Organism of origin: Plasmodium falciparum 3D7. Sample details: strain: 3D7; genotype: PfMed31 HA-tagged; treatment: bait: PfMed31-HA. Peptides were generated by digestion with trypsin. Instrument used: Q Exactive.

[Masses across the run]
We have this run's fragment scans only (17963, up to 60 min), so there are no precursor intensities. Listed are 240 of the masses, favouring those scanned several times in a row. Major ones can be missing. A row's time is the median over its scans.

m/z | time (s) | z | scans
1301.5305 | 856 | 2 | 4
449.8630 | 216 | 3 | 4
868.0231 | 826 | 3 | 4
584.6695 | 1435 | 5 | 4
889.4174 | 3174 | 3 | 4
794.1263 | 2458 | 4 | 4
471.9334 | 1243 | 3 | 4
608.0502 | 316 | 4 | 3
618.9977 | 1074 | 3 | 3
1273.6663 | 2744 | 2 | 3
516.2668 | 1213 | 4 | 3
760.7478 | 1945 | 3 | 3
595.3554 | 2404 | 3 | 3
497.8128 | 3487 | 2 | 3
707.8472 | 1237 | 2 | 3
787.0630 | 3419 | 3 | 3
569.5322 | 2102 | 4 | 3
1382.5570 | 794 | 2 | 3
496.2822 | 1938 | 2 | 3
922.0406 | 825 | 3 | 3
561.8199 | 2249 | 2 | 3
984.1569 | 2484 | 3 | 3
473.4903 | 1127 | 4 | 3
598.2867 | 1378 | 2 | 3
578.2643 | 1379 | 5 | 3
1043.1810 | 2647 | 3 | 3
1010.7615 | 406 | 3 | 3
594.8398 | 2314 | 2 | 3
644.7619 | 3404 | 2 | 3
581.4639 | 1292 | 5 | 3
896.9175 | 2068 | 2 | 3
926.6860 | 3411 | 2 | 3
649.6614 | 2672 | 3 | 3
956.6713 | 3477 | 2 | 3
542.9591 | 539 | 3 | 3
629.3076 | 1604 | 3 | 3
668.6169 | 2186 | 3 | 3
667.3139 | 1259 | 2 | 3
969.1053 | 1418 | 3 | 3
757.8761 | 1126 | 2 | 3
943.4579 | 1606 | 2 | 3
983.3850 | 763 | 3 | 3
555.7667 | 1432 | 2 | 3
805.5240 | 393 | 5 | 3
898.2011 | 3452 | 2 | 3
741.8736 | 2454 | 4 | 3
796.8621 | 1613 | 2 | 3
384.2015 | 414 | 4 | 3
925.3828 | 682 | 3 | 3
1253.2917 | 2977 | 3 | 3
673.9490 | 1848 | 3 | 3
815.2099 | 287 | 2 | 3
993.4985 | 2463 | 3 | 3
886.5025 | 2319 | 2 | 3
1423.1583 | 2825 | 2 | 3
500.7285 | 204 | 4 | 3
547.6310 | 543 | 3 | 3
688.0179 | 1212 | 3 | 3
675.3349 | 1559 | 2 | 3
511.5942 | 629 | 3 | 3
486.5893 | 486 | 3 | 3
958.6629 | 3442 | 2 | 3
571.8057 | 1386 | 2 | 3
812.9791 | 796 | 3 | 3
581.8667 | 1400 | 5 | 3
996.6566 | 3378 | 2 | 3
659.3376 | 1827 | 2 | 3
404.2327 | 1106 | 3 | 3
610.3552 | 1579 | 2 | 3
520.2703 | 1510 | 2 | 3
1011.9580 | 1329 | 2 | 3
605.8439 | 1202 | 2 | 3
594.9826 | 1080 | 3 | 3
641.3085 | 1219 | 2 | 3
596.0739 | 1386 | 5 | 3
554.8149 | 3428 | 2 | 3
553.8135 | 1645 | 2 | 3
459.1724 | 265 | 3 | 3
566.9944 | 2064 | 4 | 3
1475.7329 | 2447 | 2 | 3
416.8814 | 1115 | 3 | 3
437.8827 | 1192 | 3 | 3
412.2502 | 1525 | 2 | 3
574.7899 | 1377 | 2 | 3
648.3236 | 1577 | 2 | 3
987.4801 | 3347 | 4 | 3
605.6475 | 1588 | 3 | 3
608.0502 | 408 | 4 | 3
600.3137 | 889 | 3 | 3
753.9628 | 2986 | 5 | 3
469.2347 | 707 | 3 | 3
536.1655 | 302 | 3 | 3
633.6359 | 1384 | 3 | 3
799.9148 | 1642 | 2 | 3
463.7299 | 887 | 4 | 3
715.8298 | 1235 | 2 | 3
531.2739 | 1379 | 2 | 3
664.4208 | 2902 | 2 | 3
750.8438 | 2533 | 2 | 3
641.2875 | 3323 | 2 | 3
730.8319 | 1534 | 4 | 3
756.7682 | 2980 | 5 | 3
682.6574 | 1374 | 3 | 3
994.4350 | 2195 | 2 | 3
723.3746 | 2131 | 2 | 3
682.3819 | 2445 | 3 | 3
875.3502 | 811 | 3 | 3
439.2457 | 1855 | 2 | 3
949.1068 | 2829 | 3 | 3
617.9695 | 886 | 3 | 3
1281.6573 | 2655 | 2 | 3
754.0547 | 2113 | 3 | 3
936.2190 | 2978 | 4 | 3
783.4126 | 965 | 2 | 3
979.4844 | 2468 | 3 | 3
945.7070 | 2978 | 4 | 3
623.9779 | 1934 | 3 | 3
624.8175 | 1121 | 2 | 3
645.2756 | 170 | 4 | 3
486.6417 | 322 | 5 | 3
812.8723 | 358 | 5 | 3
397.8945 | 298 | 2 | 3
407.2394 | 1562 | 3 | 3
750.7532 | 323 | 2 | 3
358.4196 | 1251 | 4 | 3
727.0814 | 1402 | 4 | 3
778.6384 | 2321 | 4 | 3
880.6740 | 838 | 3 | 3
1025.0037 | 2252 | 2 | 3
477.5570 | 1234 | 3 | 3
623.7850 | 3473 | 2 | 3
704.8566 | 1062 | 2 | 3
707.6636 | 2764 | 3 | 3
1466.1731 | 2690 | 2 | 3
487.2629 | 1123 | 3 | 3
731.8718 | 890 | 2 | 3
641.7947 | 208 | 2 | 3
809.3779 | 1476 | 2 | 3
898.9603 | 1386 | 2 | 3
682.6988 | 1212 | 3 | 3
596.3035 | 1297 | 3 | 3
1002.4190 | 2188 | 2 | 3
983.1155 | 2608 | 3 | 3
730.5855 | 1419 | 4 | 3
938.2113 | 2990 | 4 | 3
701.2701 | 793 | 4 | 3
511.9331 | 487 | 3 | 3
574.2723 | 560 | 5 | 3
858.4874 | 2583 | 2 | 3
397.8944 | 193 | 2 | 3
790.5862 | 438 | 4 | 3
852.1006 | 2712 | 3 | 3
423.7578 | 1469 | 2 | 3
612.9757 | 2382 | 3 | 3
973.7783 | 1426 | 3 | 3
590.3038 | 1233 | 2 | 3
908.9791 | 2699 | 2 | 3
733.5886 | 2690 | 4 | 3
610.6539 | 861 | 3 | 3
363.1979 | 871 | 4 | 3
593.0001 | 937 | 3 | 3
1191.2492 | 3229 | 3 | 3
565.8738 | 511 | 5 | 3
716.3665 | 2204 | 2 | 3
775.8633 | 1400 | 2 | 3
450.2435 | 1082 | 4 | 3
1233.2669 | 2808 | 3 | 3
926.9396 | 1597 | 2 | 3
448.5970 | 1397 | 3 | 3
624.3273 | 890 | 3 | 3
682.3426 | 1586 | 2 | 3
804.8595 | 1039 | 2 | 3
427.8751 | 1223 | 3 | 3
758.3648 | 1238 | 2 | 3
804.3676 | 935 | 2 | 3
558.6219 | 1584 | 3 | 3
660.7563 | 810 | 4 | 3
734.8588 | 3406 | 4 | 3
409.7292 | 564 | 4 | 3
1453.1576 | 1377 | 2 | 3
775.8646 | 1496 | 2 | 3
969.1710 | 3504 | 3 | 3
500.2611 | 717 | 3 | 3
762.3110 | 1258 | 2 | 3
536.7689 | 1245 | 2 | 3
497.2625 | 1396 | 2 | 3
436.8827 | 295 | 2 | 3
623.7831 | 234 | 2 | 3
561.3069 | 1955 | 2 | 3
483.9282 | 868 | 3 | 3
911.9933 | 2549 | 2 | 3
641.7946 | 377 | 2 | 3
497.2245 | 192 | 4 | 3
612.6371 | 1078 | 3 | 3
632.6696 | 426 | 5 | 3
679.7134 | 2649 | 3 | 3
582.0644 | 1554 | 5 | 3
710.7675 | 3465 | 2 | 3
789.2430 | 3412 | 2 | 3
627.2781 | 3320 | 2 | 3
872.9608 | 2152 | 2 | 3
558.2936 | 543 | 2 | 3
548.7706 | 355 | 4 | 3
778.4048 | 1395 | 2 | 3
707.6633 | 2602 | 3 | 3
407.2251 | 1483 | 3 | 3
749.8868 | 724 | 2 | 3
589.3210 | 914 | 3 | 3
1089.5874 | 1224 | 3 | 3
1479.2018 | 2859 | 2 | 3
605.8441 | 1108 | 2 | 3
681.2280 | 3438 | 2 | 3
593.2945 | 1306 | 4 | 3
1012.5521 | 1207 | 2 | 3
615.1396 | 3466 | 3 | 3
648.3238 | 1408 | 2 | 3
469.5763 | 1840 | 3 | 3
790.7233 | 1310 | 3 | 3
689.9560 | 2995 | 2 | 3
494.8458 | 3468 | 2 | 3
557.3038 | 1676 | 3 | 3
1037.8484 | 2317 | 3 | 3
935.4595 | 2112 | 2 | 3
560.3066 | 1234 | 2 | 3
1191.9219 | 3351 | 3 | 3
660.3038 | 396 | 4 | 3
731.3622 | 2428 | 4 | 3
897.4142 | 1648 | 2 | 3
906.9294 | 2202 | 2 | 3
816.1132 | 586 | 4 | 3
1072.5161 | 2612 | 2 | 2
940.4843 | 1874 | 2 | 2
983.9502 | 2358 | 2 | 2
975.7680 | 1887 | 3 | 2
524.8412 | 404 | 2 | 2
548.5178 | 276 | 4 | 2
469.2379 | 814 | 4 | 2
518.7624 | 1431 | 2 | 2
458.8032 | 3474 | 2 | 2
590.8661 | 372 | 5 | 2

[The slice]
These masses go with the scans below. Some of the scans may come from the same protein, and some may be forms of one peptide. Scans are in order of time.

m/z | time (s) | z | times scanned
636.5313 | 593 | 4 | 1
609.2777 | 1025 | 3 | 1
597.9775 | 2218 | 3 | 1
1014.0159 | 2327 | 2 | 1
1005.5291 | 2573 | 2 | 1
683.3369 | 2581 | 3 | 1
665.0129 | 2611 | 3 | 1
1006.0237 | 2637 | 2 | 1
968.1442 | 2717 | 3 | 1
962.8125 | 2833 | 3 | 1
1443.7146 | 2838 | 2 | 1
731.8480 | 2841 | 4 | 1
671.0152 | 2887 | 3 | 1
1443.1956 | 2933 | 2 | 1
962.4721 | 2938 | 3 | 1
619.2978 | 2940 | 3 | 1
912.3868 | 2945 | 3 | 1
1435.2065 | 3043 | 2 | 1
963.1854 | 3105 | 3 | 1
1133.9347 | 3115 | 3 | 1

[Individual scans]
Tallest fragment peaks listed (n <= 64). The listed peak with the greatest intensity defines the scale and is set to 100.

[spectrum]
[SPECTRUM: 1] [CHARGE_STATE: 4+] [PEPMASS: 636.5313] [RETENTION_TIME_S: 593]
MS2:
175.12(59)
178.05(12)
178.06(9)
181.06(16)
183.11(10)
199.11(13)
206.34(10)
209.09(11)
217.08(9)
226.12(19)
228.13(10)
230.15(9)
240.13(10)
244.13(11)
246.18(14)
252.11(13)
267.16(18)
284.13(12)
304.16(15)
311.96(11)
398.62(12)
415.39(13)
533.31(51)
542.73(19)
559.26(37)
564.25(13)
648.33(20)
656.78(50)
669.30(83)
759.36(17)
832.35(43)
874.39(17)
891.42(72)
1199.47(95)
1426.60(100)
Candidate peptides:
  RPDNADYHDDLNPENEDTKER, high, 99%
Labelled peaks: y1 175.12; DT internal 217.08; LN internal 228.13; TK internal 230.15; y4²⁺ 267.16; y2 304.16; y4 533.31; b9²⁺ 542.73; y9²⁺ 559.26; y5 648.33; b11²⁺ 656.78; b6 669.30; y6-H2O 759.36; b7 832.35; y7-NH3 874.39; y7 891.42; b10 1199.47; b12 1426.60

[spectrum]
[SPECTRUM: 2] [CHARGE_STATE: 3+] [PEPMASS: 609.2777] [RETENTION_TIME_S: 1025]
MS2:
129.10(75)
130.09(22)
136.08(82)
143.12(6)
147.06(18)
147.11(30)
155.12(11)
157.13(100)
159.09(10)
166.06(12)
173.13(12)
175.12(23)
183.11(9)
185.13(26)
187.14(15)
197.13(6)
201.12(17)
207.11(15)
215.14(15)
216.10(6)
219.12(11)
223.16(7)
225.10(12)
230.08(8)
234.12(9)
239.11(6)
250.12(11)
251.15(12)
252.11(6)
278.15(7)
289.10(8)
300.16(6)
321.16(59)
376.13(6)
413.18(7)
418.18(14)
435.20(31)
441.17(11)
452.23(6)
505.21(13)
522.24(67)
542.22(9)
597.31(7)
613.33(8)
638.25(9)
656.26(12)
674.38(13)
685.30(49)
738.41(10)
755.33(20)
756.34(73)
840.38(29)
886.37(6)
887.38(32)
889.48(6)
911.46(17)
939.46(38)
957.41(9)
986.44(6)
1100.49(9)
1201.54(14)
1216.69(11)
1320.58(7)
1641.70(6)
Candidate peptides:
  ALDTSHTNVMAYSNC[Propionamide]K, medium, 75%
Labelled peaks: y1-H2O 129.10; y1-NH3 130.09; Imm-Y 136.08; y1 147.11; a2 157.13; b2 185.13; TN internal 216.10; SH internal 225.10; HT internal 239.11; NC[Propionamide] internal 289.10; b3 300.16; y2 321.16; SNC[Propionamide] internal 376.13; y3-NH3 418.18; y3 435.20; DTSH internal 441.17; HTNV internal 452.23; y4-NH3 505.21; y4 522.24; y5 685.30; y13-NH3²⁺ 755.33; y6 756.34; b8 840.38; y7 887.38; a9 911.46; b9 939.46; y8 986.44; y9 1100.49; y10 1201.54; y11-H2O 1320.58; y14 1641.70

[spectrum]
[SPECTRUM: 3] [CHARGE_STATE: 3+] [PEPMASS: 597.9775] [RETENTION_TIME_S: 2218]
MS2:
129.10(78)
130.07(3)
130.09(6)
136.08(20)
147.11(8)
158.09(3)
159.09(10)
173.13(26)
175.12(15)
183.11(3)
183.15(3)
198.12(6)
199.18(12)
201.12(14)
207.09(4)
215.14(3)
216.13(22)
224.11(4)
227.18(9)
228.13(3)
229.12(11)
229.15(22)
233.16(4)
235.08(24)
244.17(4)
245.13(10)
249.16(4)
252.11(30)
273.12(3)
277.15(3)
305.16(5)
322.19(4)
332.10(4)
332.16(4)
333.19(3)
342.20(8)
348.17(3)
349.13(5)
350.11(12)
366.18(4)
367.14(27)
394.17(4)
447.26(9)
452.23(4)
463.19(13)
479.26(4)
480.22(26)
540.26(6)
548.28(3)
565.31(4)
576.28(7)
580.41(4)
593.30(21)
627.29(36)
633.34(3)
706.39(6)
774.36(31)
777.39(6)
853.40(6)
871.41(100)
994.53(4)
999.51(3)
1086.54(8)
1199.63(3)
Candidate peptides:
  NHDLLLSKPFSSMFR, high, 99%
Labelled peaks: y1-NH3 158.09; LS-CO internal 173.13; y1 175.12; LS-H2O internal 183.11; SK-H2O internal 198.12; LL-CO internal 199.18; LS internal 201.12; SK internal 216.13; a2 224.11; LL internal 227.18; DL internal 229.12; b2-NH3 235.08; PF internal 245.13; b2 252.11; y2-NH3 305.16; y2 322.19; PFS internal 332.16; DLL internal 342.20; b3-H2O 349.13; b3-NH3 350.11; HDL internal 366.18; b3 367.14; a4 452.23; b4-NH3 463.19; HDLL internal 479.26; b4 480.22; y4 540.26; a5 565.31; b5-NH3 576.28; b5 593.30; y5 627.29; b6 706.39; y6 774.36; y7-H2O 853.40; y7 871.41; y8 999.51; y9 1086.54; y10 1199.63

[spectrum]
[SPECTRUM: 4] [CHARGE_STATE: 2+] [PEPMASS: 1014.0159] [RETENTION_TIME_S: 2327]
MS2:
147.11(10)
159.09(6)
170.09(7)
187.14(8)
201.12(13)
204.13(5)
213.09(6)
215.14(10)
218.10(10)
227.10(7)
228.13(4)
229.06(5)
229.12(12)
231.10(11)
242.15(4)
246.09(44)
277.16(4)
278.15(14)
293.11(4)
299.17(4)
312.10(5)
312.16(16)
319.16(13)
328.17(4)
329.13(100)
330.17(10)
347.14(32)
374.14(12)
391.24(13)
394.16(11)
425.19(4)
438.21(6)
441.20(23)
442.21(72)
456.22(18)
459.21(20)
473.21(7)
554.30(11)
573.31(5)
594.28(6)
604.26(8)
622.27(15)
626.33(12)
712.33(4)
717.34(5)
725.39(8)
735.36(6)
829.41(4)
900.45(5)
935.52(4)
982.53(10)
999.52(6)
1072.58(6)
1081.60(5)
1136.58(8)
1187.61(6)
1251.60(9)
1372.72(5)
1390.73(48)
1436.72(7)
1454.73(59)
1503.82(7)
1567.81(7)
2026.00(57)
Candidate peptides:
  NMTIIPEM[Oxidation]VGSIVAVHN[Deamidated]GK, fairly high, 95%
Labelled peaks: y1 147.11; TI-CO internal 187.14; SI internal 201.12; y2 204.13; TI internal 215.14; a2 218.10; PE internal 227.10; b2-NH3 229.06; b2 246.09; y3 319.16; b3-H2O 329.13; b3 347.14; PEM[Oxidation] internal 374.14; y4-H2O 438.21; b4-H2O 442.21; y4 456.22; PEM[Oxidation]V internal 473.21; b5 573.31; y6 626.33; y7 725.39; y10 982.53; y11 1081.60; y14-CH4SO 1390.73; y14-H2O 1436.72; y14 1454.73; y15-CH4SO 1503.82; y15 1567.81

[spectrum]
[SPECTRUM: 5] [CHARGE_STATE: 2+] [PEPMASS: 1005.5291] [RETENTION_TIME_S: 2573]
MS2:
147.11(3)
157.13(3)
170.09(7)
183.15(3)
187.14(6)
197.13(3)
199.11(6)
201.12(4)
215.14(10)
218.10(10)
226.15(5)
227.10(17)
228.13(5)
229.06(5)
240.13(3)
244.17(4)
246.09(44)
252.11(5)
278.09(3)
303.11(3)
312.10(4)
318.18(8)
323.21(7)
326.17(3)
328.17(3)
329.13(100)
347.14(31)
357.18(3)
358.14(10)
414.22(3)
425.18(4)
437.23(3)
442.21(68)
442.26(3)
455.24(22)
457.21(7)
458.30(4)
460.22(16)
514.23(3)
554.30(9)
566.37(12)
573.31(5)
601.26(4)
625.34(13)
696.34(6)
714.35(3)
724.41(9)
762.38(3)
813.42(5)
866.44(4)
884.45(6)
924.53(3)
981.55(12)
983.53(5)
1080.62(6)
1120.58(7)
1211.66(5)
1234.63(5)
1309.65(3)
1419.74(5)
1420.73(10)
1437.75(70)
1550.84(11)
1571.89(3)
Against scan 4, the neutral mass is about 16.97 Da lighter. Shared peaks include scan 4's b2, b3, b5 and y1. Moved by the same mass: that scan's y14 to 1437.75, y15 to 1550.84.
Candidate peptides:
  NMTIIPEMVGSIVAVHNGK, high, 99%
Labelled peaks: y1 147.11; TI-CO internal 187.14; TI-H2O internal 197.13; PE-CO internal 199.11; SI internal 201.12; TI internal 215.14; a2 218.10; PE internal 227.10; b2-NH3 229.06; b2 246.09; HN internal 252.11; y3 318.18; b3-H2O 329.13; b3 347.14; PEM internal 358.14; y4-H2O 437.23; b4-H2O 442.21; y4 455.24; PEMV internal 457.21; b4 460.22; PEMVG internal 514.23; y5 554.30; b5 573.31; PEMVGS internal 601.26; y6 625.34; y7 724.41; y9 924.53; y10 981.55; y11 1080.62; y12 1211.66; y14-H2O 1419.74; y14-NH3 1420.73; y14 1437.75; y15 1550.84

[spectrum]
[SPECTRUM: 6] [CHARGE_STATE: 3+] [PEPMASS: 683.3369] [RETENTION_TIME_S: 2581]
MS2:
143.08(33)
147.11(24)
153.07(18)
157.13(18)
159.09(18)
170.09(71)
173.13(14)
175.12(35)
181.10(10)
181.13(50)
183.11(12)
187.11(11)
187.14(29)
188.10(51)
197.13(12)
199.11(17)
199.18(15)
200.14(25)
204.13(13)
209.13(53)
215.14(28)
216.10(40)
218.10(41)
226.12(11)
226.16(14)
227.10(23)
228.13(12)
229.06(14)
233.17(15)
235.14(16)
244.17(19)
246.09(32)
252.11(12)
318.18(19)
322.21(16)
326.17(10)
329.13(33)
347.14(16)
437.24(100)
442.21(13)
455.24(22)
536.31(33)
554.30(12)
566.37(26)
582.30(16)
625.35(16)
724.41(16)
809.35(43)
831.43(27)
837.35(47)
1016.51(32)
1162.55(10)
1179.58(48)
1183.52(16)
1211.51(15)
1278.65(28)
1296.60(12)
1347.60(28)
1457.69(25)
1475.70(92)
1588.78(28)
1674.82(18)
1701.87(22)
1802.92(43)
Against scan 5, this peptide measures about 37.95 Da heavier. Shared peaks include that scan's b2, b3, y1, y3, y4, y5, y6 and y7. Shifted by that mass: that scan's y14 to 1475.70, y15 to 1588.78.
Candidate peptides:
  NMTIIPEMVGSIVAVHNGK with a calcium ion in place of two protons (+37.947 Da); the site is not settled, fairly high, 90%
Labelled peaks: y1 147.11; y2-NH3 187.11; y2 204.13; a2 218.10; b2-NH3 229.06; b2 246.09; y3 318.18; b3-H2O 329.13; b3 347.14; b4-H2O 442.21; y4 455.24; y5 554.30; y6 625.35; y7 724.41; a7 809.35; b7 837.35; a11 1183.52; b11 1211.51; y14-H2O 1457.69; y14 1475.70; y15 1588.78; y16 1701.87; y17 1802.92

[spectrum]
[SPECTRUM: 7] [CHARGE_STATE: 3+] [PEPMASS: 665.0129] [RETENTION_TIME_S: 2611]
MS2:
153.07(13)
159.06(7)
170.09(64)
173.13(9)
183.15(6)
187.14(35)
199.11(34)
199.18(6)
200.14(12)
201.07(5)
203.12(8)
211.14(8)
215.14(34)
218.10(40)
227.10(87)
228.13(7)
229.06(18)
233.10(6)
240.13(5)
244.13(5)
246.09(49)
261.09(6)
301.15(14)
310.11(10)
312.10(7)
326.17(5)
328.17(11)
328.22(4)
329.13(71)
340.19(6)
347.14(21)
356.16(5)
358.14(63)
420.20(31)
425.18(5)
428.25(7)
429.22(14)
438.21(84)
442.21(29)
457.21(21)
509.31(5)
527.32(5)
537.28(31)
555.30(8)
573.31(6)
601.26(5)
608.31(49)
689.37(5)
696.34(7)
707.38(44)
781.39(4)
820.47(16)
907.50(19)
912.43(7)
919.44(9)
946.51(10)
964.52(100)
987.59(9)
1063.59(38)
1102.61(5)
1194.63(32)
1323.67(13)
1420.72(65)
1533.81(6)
Compared with scan 5, this peptide measures about 17.03 Da lighter. Recurring here: scan 5's b2, b3 and b5. Shifted by that mass: scan 5's y3 to 301.15, y4 to 438.21, y5 to 537.28, y6 to 608.31, y7 to 707.38.
Candidate peptides:
  NMTIIPEMVGSIVAVHN[Ammonia-loss]GK, medium, 70%
Labelled peaks: IP-CO internal 183.15; TI-CO internal 187.14; PE-CO internal 199.11; IP internal 211.14; TI internal 215.14; a2 218.10; PE internal 227.10; b2-NH3 229.06; MT internal 233.10; VGS internal 244.13; b2 246.09; EM internal 261.09; y3 301.15; TII internal 328.22; b3-H2O 329.13; IPE internal 340.19; b3 347.14; PEM internal 358.14; y4-H2O 420.20; y4 438.21; b4-H2O 442.21; PEMV internal 457.21; y5 537.28; b5-H2O 555.30; b5 573.31; PEMVGS internal 601.26; y6 608.31; y7 707.38; b7-H2O 781.39; y8 820.47; y9 907.50; b8-H2O 912.43; y10-H2O 946.51; y10 964.52; y11 1063.59; y12 1194.63; y13 1323.67; y14 1420.72; y15 1533.81

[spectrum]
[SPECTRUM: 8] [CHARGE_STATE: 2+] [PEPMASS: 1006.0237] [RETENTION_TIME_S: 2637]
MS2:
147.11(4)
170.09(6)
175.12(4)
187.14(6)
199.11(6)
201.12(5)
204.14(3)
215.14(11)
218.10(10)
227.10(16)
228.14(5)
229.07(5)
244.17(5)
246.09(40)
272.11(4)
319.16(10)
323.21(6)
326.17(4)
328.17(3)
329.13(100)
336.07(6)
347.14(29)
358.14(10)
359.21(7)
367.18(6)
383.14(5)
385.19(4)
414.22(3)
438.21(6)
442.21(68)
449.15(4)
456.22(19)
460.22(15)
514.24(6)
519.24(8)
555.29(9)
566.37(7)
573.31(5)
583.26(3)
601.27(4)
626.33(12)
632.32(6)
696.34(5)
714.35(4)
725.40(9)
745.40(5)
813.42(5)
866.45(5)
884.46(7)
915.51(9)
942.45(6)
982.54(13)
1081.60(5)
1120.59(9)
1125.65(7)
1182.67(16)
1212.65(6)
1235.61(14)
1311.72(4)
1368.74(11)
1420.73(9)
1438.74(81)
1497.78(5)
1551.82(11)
Relative to scan 5, the neutral mass is about 0.99 Da heavier. Shared peaks include scan 5's b2, b3, b4, b5 and y1. Moved by the same mass: that scan's y3 to 319.16, y4 to 456.22, y5 to 555.29, y6 to 626.33, y7 to 725.40.
Candidate peptides:
  NMTIIPEMVGSIVAVHN[Deamidated]GK, high, 98%
Labelled peaks: y1 147.11; TI-CO internal 187.14; PE-CO internal 199.11; SI internal 201.12; y2 204.14; TI internal 215.14; a2 218.10; PE internal 227.10; b2-NH3 229.07; b2 246.09; y3 319.16; b3-H2O 329.13; b3 347.14; PEM internal 358.14; y4-H2O 438.21; b4-H2O 442.21; y4 456.22; b4 460.22; PEMVG internal 514.24; y5 555.29; b5 573.31; PEMVGS internal 601.27; y6 626.33; y7 725.40; y10 982.54; y11 1081.60; y12 1212.65; y14-H2O 1420.73; y14 1438.74; y15 1551.82

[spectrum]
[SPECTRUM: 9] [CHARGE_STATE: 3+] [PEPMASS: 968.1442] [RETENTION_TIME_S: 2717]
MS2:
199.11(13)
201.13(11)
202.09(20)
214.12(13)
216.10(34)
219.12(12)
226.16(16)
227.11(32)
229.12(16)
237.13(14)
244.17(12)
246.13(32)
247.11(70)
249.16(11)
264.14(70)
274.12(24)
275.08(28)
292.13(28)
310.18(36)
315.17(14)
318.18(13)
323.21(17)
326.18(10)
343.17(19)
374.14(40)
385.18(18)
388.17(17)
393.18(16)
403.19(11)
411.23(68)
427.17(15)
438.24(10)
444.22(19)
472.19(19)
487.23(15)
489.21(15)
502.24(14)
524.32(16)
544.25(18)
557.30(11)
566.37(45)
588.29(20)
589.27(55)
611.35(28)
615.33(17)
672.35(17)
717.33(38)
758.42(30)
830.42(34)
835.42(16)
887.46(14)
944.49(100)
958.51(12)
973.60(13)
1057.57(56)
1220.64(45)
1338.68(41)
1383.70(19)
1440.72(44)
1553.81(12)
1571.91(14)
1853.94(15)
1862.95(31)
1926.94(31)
Candidate peptides:
  QYTNVEIKPEM[Oxidation]IGYYLGEFSITYK, high, 99%
Labelled peaks: PE-CO internal 199.11; SI internal 201.13; NV internal 214.12; TN internal 216.10; KP internal 226.16; PE internal 227.11; VE internal 229.12; a2 264.14; b2-H2O 274.12; b2 292.13; y2 310.18; TNV internal 315.17; NVE internal 343.17; PEM[Oxidation] internal 374.14; b3 393.18; y3 411.23; TNVE internal 444.22; PEM[Oxidation]I internal 487.23; b4-H2O 489.21; KPEM[Oxidation] internal 502.24; y4 524.32; PEM[Oxidation]IG internal 544.25; b5-H2O 588.29; b5-NH3 589.27; y5 611.35; b6-H2O 717.33; y6 758.42; b7-H2O 830.42; y7 887.46; y8 944.49; b8-H2O 958.51; y9 1057.57; y10 1220.64; y11 1383.70; y12 1440.72; y13 1553.81; y16-CH4SO 1862.95; y16 1926.94

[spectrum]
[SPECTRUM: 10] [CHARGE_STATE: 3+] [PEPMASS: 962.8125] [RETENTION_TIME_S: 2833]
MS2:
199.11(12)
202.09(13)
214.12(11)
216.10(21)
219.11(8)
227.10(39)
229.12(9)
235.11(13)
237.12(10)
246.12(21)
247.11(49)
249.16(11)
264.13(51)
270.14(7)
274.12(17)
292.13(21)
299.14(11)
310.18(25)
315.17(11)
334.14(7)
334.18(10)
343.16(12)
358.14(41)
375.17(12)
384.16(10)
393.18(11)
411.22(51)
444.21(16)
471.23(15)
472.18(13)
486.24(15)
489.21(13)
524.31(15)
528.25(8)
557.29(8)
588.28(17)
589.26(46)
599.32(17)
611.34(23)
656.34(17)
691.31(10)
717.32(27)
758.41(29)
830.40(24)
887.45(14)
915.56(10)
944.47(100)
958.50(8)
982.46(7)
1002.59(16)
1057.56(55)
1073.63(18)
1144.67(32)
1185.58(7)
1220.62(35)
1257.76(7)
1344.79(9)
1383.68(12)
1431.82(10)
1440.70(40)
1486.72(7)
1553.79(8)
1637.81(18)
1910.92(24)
Against scan 9, this peptide measures about 16.00 Da lighter. The peaks in common include that scan's y6, y7, y8, y9, y10, y11, y12 and y13. Moved by the same mass: that scan's y16 to 1910.92.
Candidate peptides:
  QYTNVEIKPEMIGYYLGEFSITYK, high, 99%
Labelled peaks: PE-CO internal 199.11; NV internal 214.12; TN internal 216.10; PE internal 227.10; VE internal 229.12; a2 264.13; b2-H2O 274.12; b2 292.13; y2 310.18; TNV internal 315.17; GEF internal 334.14; NVE internal 343.16; PEM internal 358.14; b3-H2O 375.17; GYY internal 384.16; b3 393.18; y3 411.22; TNVE internal 444.21; PEMI internal 471.23; KPEM internal 486.24; b4-H2O 489.21; y4 524.31; PEMIG internal 528.25; b5-H2O 588.28; b5-NH3 589.26; y5 611.34; PEMIGY internal 691.31; b6-H2O 717.32; y6 758.41; b7-H2O 830.40; y7 887.45; y8 944.47; b8-H2O 958.50; y9 1057.56; b10-NH3 1185.58; y10 1220.62; y11 1383.68; y12 1440.70; b13-NH3 1486.72; y13 1553.79; y16 1910.92
Further peaks fit a co-eluting peptide: YAVC[Carbamidomethyl]SSIAASGVTSLVLAR, charge 2, m/z 963.01; its peaks: b2 235.11; b3 334.18; y9 915.56; y10 1002.59; y11 1073.63; y12 1144.67; y13 1257.76; y14 1344.79; y15 1431.82

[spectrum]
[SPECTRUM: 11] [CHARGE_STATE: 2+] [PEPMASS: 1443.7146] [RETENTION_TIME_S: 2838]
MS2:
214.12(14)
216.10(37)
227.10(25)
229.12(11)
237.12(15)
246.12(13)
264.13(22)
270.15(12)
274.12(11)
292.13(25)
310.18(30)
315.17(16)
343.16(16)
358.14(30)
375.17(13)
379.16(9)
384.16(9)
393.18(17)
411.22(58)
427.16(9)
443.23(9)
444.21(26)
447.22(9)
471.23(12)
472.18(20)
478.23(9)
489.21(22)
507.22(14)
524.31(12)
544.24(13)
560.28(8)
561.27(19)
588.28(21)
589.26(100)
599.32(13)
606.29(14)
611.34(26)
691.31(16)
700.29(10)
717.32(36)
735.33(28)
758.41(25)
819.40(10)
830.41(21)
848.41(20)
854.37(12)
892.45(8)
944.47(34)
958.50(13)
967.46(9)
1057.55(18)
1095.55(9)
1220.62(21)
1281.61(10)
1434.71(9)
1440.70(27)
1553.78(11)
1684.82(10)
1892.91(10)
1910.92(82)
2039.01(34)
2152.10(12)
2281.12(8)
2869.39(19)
The same neutral mass as scan 10, in a different charge state and at about the same time. The peaks in common include that scan's y5, y6, y8, y9, y10, y12, y13 and y16.
Candidate peptides:
  QYTNVEIKPEMIGYYLGEFSITYK, high, 99%
Labelled peaks: NV internal 214.12; TN internal 216.10; PE internal 227.10; VE internal 229.12; a2 264.13; b2-H2O 274.12; b2 292.13; y2 310.18; TNV internal 315.17; NVE internal 343.16; PEM internal 358.14; b3-H2O 375.17; YTN internal 379.16; GYY internal 384.16; b3 393.18; y3 411.22; TNVE internal 444.21; LGEF internal 447.22; PEMI internal 471.23; YTNV internal 478.23; b4-H2O 489.21; b4 507.22; y4 524.31; b5-H2O 588.28; b5-NH3 589.26; b5 606.29; y5 611.34; PEMIGY internal 691.31; b6-H2O 717.32; b6 735.33; y6 758.41; b7-H2O 830.41; b7 848.41; y8 944.47; b8-H2O 958.50; y9 1057.55; y10 1220.62; prec-H2O²⁺ 1434.71; y12 1440.70; y13 1553.78; y14 1684.82; y16-H2O 1892.91; y16 1910.92; y17 2039.01; y18 2152.10

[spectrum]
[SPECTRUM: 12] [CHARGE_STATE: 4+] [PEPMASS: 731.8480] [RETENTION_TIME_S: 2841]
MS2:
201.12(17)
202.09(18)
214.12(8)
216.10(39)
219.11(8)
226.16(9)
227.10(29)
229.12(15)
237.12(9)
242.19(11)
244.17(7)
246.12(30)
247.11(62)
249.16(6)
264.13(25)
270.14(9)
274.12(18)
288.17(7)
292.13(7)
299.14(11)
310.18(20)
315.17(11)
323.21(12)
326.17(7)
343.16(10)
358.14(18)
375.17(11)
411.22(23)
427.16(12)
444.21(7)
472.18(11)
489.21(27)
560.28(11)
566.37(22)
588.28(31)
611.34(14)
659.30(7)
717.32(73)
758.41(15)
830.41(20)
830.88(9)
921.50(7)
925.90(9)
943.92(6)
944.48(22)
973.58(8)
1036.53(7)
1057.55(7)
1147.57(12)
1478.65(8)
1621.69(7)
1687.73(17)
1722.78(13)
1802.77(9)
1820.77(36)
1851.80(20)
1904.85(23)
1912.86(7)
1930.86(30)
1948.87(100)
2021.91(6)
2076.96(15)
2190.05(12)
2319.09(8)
Candidate peptides: unassigned

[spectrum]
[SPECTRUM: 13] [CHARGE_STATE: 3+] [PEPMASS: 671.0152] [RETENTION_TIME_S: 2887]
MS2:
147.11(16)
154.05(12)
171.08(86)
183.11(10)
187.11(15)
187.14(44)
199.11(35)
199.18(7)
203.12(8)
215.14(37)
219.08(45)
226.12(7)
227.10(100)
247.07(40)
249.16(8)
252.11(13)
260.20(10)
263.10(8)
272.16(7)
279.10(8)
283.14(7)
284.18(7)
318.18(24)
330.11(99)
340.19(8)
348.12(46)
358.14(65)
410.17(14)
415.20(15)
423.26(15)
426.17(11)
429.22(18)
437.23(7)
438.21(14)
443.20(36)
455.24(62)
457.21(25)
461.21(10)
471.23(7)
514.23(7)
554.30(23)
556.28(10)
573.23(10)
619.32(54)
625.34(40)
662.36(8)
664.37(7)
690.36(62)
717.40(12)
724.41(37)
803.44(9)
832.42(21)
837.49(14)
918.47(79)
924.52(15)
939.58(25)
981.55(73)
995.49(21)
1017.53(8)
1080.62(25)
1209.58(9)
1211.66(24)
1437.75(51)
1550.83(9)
Relative to scan 5, the neutral mass is about 0.98 Da heavier. The peaks in common include that scan's y6, y7, y9, y10, y11, y12, y14 and y15. Moved by the same mass: scan 5's b2 to 247.07, b3 to 348.12, b4 to 461.21.
Candidate peptides:
  N[Deamidated]MTIIPEMVGSIVAVHNGK, high, 98%
Labelled peaks: y1 147.11; y2-NH3 187.11; TI-CO internal 187.14; PE-CO internal 199.11; TI internal 215.14; a2 219.08; PE internal 227.10; b2 247.07; HN internal 252.11; y3 318.18; b3-H2O 330.11; IPE internal 340.19; b3 348.12; PEM internal 358.14; y4-H2O 437.23; y4-NH3 438.21; b4-H2O 443.20; y4 455.24; PEMV internal 457.21; b4 461.21; IPEM internal 471.23; PEMVG internal 514.23; y5 554.30; b5-H2O 556.28; y6 625.34; y7 724.41; y8 837.49; y9 924.52; y10 981.55; y11 1080.62; y12 1211.66; y14 1437.75; y15 1550.83

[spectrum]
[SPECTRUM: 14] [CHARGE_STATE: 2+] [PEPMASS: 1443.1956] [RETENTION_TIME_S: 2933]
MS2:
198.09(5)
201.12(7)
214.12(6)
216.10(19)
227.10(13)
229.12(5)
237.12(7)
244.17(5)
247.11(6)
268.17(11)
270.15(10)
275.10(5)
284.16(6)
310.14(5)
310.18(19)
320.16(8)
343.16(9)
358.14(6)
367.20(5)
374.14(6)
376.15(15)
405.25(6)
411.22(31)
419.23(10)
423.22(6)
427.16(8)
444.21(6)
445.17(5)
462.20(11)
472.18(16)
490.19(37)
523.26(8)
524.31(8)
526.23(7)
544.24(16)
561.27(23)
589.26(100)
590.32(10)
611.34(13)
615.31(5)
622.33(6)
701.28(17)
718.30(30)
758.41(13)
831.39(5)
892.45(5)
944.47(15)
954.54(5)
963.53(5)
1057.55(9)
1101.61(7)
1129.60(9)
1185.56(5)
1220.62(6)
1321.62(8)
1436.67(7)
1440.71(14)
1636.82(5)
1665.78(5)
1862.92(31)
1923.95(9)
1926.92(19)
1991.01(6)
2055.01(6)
Relative to scan 9, this peptide measures about 17.03 Da lighter. The peaks in common include that scan's y4, y5, y6, y8, y9, y10, y12 and y16. Moved by the same mass: that scan's b2 to 275.10, b3 to 376.15.
Candidate peptides:
  [Gln->pyro-Glu]-QYTNVEIKPEM[Oxidation]IGYYLGEFSITYK, high, 99%
Labelled peaks: TN-H2O internal 198.09; SI internal 201.12; NV internal 214.12; TN internal 216.10; PE internal 227.10; VE internal 229.12; a2 247.11; b2 275.10; y2 310.18; NVE internal 343.16; b3-H2O 358.14; PEM[Oxidation] internal 374.14; b3 376.15; y3 411.22; TNVE internal 444.21; a4 462.20; b4-H2O 472.18; b4 490.19; y4 524.31; PEM[Oxidation]IG internal 544.24; a5 561.27; b5 589.26; y5 611.34; b6-NH3 701.28; b6 718.30; y6 758.41; b7 831.39; y8 944.47; y9 1057.55; y10 1220.62; y12 1440.71; y14-CH4SO 1636.82; b14 1665.78; y16-CH4SO 1862.92; y16 1926.92; y17-CH4SO 1991.01; y17 2055.01

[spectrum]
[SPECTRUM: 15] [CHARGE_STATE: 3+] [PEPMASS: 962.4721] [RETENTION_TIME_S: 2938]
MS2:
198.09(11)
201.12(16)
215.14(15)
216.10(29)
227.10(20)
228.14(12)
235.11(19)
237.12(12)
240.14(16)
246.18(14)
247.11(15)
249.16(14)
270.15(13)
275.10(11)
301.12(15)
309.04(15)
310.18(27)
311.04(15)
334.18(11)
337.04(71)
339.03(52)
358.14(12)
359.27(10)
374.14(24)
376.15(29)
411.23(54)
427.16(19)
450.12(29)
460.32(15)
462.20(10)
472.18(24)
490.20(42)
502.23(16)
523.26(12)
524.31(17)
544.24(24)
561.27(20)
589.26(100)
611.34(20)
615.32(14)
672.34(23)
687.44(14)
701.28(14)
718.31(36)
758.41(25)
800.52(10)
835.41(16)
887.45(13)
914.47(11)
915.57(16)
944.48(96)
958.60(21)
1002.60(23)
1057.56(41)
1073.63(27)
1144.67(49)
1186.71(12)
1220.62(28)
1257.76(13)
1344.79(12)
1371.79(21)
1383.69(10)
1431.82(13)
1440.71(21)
The same neutral mass as scan 14, at another charge and at about the same time. Shared peaks include that scan's y3, y4, y5, y6, y8, y9, y10 and y12.
Candidate peptides:
  [Gln->pyro-Glu]-QYTNVEIKPEM[Oxidation]IGYYLGEFSITYK, high, 99%
Labelled peaks: TN-H2O internal 198.09; SI internal 201.12; IT internal 215.14; TN internal 216.10; PE internal 227.10; FS internal 235.11; a2 247.11; b2 275.10; y2 310.18; IGY internal 334.18; b3-H2O 358.14; PEM[Oxidation] internal 374.14; b3 376.15; y3 411.23; a4 462.20; b4-H2O 472.18; b4 490.20; KPEM[Oxidation] internal 502.23; y4 524.31; PEM[Oxidation]IG internal 544.24; a5 561.27; b5 589.26; y5 611.34; b6-NH3 701.28; b6 718.31; y6 758.41; y7 887.45; y8 944.48; y9 1057.56; y10 1220.62; y11 1383.69; y12 1440.71

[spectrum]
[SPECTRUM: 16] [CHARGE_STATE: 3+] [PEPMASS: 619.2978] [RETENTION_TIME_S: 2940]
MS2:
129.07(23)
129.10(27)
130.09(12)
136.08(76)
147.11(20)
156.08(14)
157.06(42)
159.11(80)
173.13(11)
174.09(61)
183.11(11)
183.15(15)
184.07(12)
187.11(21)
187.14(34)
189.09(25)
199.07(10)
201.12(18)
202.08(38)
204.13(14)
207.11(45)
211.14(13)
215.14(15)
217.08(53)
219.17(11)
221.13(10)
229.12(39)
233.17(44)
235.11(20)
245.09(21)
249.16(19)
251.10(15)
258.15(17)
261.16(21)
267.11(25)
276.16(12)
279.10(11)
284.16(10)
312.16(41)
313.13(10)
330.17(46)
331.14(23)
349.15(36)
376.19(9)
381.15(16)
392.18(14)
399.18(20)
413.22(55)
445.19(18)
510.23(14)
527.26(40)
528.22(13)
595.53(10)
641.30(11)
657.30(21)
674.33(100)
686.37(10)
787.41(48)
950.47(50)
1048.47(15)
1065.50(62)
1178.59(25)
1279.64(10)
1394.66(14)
Candidate peptides:
  NSFLDTLDYIFNHEK, high, 99%
Labelled peaks: y1-H2O 129.10; y1-NH3 130.09; Imm-Y 136.08; y1 147.11; a2 174.09; b2-H2O 184.07; TL-CO internal 187.14; DT-CO internal 189.09; DT-H2O internal 199.07; LD-CO internal 201.12; b2 202.08; y3²⁺ 207.11; TL internal 215.14; DT internal 217.08; LD internal 229.12; FL-CO internal 233.17; SF internal 235.11; DY-CO internal 251.10; y2-H2O 258.15; FL internal 261.16; HE internal 267.11; y2 276.16; DY internal 279.10; LDT-H2O internal 312.16; LDT internal 330.17; b3-H2O 331.14; b3 349.15; FLD internal 376.19; NHE internal 381.15; LDY internal 392.18; FNH internal 399.18; y3 413.22; DTLD internal 445.19; y4-NH3 510.23; y4 527.26; FNHE internal 528.22; y5-NH3 657.30; y5 674.33; y6 787.41; y7 950.47; y8-NH3 1048.47; y8 1065.50; y9 1178.59; y10 1279.64; y11 1394.66

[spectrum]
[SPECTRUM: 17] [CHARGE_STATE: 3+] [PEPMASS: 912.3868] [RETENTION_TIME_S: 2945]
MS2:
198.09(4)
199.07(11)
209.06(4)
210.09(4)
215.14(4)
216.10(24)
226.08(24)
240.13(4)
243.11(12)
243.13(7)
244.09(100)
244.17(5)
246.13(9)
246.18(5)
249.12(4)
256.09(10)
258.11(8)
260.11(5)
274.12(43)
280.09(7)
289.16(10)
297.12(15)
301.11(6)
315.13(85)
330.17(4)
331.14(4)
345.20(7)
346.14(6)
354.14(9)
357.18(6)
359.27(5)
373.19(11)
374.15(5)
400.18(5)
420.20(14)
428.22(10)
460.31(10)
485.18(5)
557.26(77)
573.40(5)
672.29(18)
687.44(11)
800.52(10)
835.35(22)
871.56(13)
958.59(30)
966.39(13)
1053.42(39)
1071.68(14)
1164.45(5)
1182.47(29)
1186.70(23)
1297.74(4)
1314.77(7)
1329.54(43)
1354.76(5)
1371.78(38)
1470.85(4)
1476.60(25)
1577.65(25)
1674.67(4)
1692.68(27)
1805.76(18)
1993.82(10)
Candidate peptides:
  NEALENAGMLDTFFESMYDHMNR, high, 99%
Labelled peaks: LE-CO internal 215.14; a2 216.10; b2-H2O 226.08; NAG internal 243.11; LE internal 243.13; b2 244.09; TF internal 249.12; AGM internal 260.11; y2 289.16; b3-H2O 297.12; b3 315.13; LDT internal 330.17; LEN internal 357.18; AGML internal 373.19; NAGM internal 374.15; y3 420.20; b4 428.22; b5 557.26; y5 672.29; y6 835.35; y7 966.39; y8 1053.42; y9-H2O 1164.45; y9 1182.47; y10 1329.54; y11 1476.60; y12 1577.65; y13-H2O 1674.67; y13 1692.68; y14 1805.76; y16 1993.82

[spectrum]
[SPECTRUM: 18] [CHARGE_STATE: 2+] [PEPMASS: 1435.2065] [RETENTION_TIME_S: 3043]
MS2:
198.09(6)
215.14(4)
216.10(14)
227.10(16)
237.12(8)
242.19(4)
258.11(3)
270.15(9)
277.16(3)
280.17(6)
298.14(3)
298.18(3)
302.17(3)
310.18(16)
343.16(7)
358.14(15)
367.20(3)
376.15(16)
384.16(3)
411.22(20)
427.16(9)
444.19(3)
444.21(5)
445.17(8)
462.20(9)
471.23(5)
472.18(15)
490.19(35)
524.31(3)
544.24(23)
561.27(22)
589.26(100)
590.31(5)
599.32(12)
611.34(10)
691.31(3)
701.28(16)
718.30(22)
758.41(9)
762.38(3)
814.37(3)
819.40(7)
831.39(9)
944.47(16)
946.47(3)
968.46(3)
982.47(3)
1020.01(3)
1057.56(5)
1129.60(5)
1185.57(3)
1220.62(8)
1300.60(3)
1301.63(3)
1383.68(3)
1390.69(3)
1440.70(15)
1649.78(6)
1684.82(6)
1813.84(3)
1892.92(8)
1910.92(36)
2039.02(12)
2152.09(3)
Against scan 14, this peptide measures about 15.98 Da lighter. The peaks in common include scan 14's y3, y4, y5, y6, y8, y9, y10 and y12. Shifted by that mass: scan 14's b14 to 1649.78, y16 to 1910.92, y17 to 2039.02.
Candidate peptides:
  [Gln->pyro-Glu]-QYTNVEIKPEMIGYYLGEFSITYK, high, 99%
Labelled peaks: TN-H2O internal 198.09; IT internal 215.14; TN internal 216.10; PE internal 227.10; IK internal 242.19; YL internal 277.16; SIT internal 302.17; y2 310.18; NVE internal 343.16; b3-H2O 358.14; b3 376.15; GYY internal 384.16; y3 411.22; TNVE internal 444.21; a4 462.20; PEMI internal 471.23; b4-H2O 472.18; b4 490.19; y4 524.31; a5 561.27; b5 589.26; y5 611.34; PEMIGY internal 691.31; b6-NH3 701.28; b6 718.30; y6 758.41; b7-NH3 814.37; b7 831.39; y8 944.47; y17²⁺ 1020.01; y9 1057.56; b10 1185.57; y10 1220.62; y11 1383.68; y12 1440.70; b14 1649.78; y14 1684.82; y16-H2O 1892.92; y16 1910.92; y17 2039.02; y18 2152.09

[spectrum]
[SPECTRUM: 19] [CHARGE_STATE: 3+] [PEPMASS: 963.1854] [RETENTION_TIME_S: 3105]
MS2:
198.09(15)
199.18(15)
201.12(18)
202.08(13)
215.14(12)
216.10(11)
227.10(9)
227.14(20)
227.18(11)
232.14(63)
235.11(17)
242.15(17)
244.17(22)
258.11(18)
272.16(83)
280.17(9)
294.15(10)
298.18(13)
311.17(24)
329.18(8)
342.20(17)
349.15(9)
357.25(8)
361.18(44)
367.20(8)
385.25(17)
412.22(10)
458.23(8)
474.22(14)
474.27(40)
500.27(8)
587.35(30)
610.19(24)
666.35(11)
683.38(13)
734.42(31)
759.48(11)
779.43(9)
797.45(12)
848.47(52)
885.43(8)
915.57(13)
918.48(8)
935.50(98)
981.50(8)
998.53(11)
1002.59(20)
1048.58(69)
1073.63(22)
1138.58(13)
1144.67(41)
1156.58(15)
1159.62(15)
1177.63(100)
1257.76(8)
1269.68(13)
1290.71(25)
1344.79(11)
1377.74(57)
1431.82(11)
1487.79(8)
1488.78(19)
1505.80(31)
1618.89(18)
Candidate peptides:
  SALIDSPLSNTGIIQSIELSNFLLEGR, high, 99%
Labelled peaks: NT-H2O internal 198.09; LI-CO internal 199.18; LS internal 201.12; SN internal 202.08; NT internal 216.10; LI internal 227.18; y2 232.14; IQ internal 242.15; a3 244.17; b3 272.16; SPL-H2O internal 280.17; SPL internal 298.18; IQS-H2O internal 311.17; IQS internal 329.18; LID internal 342.20; SNF internal 349.15; a4 357.25; y3 361.18; b4 385.25; PLSN internal 412.22; QSIE internal 458.23; y4 474.27; b5 500.27; y5 587.35; b7-H2O 666.35; y6 734.42; b8-H2O 779.43; b8 797.45; y7 848.47; y8-NH3 918.48; y8 935.50; b10-NH3 981.50; b10 998.53; y9 1048.58; b12-H2O 1138.58; b12 1156.58; y10-H2O 1159.62; y10 1177.63; b13 1269.68; y11 1290.71; y12 1377.74; y13-H2O 1487.79; y13-NH3 1488.78; y13 1505.80; y14 1618.89

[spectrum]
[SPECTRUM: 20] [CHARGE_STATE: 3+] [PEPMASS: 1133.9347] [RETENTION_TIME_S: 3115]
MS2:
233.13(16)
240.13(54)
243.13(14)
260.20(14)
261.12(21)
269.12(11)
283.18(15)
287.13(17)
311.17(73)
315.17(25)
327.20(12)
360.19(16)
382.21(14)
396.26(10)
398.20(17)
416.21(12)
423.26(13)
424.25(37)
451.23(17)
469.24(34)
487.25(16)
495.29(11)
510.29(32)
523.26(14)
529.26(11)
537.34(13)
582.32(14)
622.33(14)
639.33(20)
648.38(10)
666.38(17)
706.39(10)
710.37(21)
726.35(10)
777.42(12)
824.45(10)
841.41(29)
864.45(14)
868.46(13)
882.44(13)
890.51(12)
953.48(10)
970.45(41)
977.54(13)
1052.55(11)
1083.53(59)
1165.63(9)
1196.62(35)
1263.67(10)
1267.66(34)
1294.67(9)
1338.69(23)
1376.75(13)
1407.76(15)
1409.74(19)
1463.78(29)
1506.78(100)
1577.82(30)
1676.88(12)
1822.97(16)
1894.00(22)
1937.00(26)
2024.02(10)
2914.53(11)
Candidate peptides:
  TVNTALEIVNLHASPYVAPAAAIIEMAESYLK, high, 99%
Labelled peaks: PY-CO internal 233.13; APA internal 240.13; LE internal 243.13; y2 260.20; PY internal 261.12; NTA-H2O internal 269.12; NTA internal 287.13; APAA internal 311.17; b3 315.17; IVN internal 327.20; PYV internal 360.19; b4-H2O 398.20; b4 416.21; y3 423.26; PAAAI internal 424.25; b5-H2O 469.24; b5 487.25; y4 510.29; PAAAII internal 537.34; b6-H2O 582.32; y5 639.33; y6 710.37; b8-H2O 824.45; y7 841.41; y8 970.45; y9 1083.53; y10 1196.62; y11 1267.66; y12 1338.69; b13 1376.75; y13 1409.74; b14 1463.78; y14 1506.78; y15 1577.82; y16 1676.88; b17 1822.97; b18 1894.00; y18 1937.00; y19 2024.02

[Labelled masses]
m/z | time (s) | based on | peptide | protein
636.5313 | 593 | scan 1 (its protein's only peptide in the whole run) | RPDNADYHDDLNPENEDTKER | Dipeptidyl peptidase 1 (Q8I1Y2) (rests on one peptide)
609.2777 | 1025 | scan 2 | ALDTSHTNVMAYSNC[Propionamide]K (uncertain) | L-lactate dehydrogenase (Q76NM3), if the peptide is right
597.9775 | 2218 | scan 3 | NHDLLLSKPFSSMFR | Small heat shock protein, putative (Q8IES0)
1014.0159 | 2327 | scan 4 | NMTIIPEM[Oxidation]VGSIVAVHN[Deamidated]GK | 40S ribosomal protein S19 (C0H5C2)
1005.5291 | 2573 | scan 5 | NMTIIPEMVGSIVAVHNGK | 40S ribosomal protein S19 (C0H5C2)
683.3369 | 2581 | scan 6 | NMTIIPEMVGSIVAVHNGK + a calcium ion in place of two protons (+37.947 Da) (site open) | 40S ribosomal protein S19 (C0H5C2)
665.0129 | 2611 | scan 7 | NMTIIPEMVGSIVAVHN[Ammonia-loss]GK (uncertain) | 40S ribosomal protein S19 (C0H5C2), if the peptide is right
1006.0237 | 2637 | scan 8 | NMTIIPEMVGSIVAVHN[Deamidated]GK | 40S ribosomal protein S19 (C0H5C2)
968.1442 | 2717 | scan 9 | QYTNVEIKPEM[Oxidation]IGYYLGEFSITYK | 40S ribosomal protein S19 (C0H5C2)
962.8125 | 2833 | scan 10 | QYTNVEIKPEMIGYYLGEFSITYK | 40S ribosomal protein S19 (C0H5C2)
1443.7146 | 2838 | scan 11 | QYTNVEIKPEMIGYYLGEFSITYK | 40S ribosomal protein S19 (C0H5C2)
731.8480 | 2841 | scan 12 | unknown | -
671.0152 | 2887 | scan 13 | N[Deamidated]MTIIPEMVGSIVAVHNGK | 40S ribosomal protein S19 (C0H5C2)
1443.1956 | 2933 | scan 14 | [Gln->pyro-Glu]-QYTNVEIKPEM[Oxidation]IGYYLGEFSITYK | 40S ribosomal protein S19 (C0H5C2)
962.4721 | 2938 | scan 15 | [Gln->pyro-Glu]-QYTNVEIKPEM[Oxidation]IGYYLGEFSITYK | 40S ribosomal protein S19 (C0H5C2)
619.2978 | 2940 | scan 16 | NSFLDTLDYIFNHEK | Phosphoglycerate mutase (Q8ILZ9)
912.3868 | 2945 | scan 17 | NEALENAGMLDTFFESMYDHMNR | Small heat shock protein, putative (Q8IES0)
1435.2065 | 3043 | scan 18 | [Gln->pyro-Glu]-QYTNVEIKPEMIGYYLGEFSITYK | 40S ribosomal protein S19 (C0H5C2)
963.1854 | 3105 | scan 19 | SALIDSPLSNTGIIQSIELSNFLLEGR | Phosphoglycerate mutase (Q8ILZ9)
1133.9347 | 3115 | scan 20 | TVNTALEIVNLHASPYVAPAAAIIEMAESYLK | L-lactate dehydrogenase (Q76NM3)

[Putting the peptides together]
- Scans 3 and 17: 2 peptides of Small heat shock protein, putative (PF3D7_1304500, Q8IES0). These scans cover residues 16-38 and 82-96 of its 211 residues.
- Scans 4, 5, 6, 8, 9, 10, 11, 13, 14, 15 and 18: 2 peptides of 40S ribosomal protein S19 (PF3D7_1317800, C0H5C2). These scans cover residues 82-124 of its 145 residues. Scan 7 may belong here too.
- Scans 16 and 19: 2 peptides of Phosphoglycerate mutase (PF3D7_1409600, Q8ILZ9). These scans cover residues 243-269 and 507-521 of its 768 residues.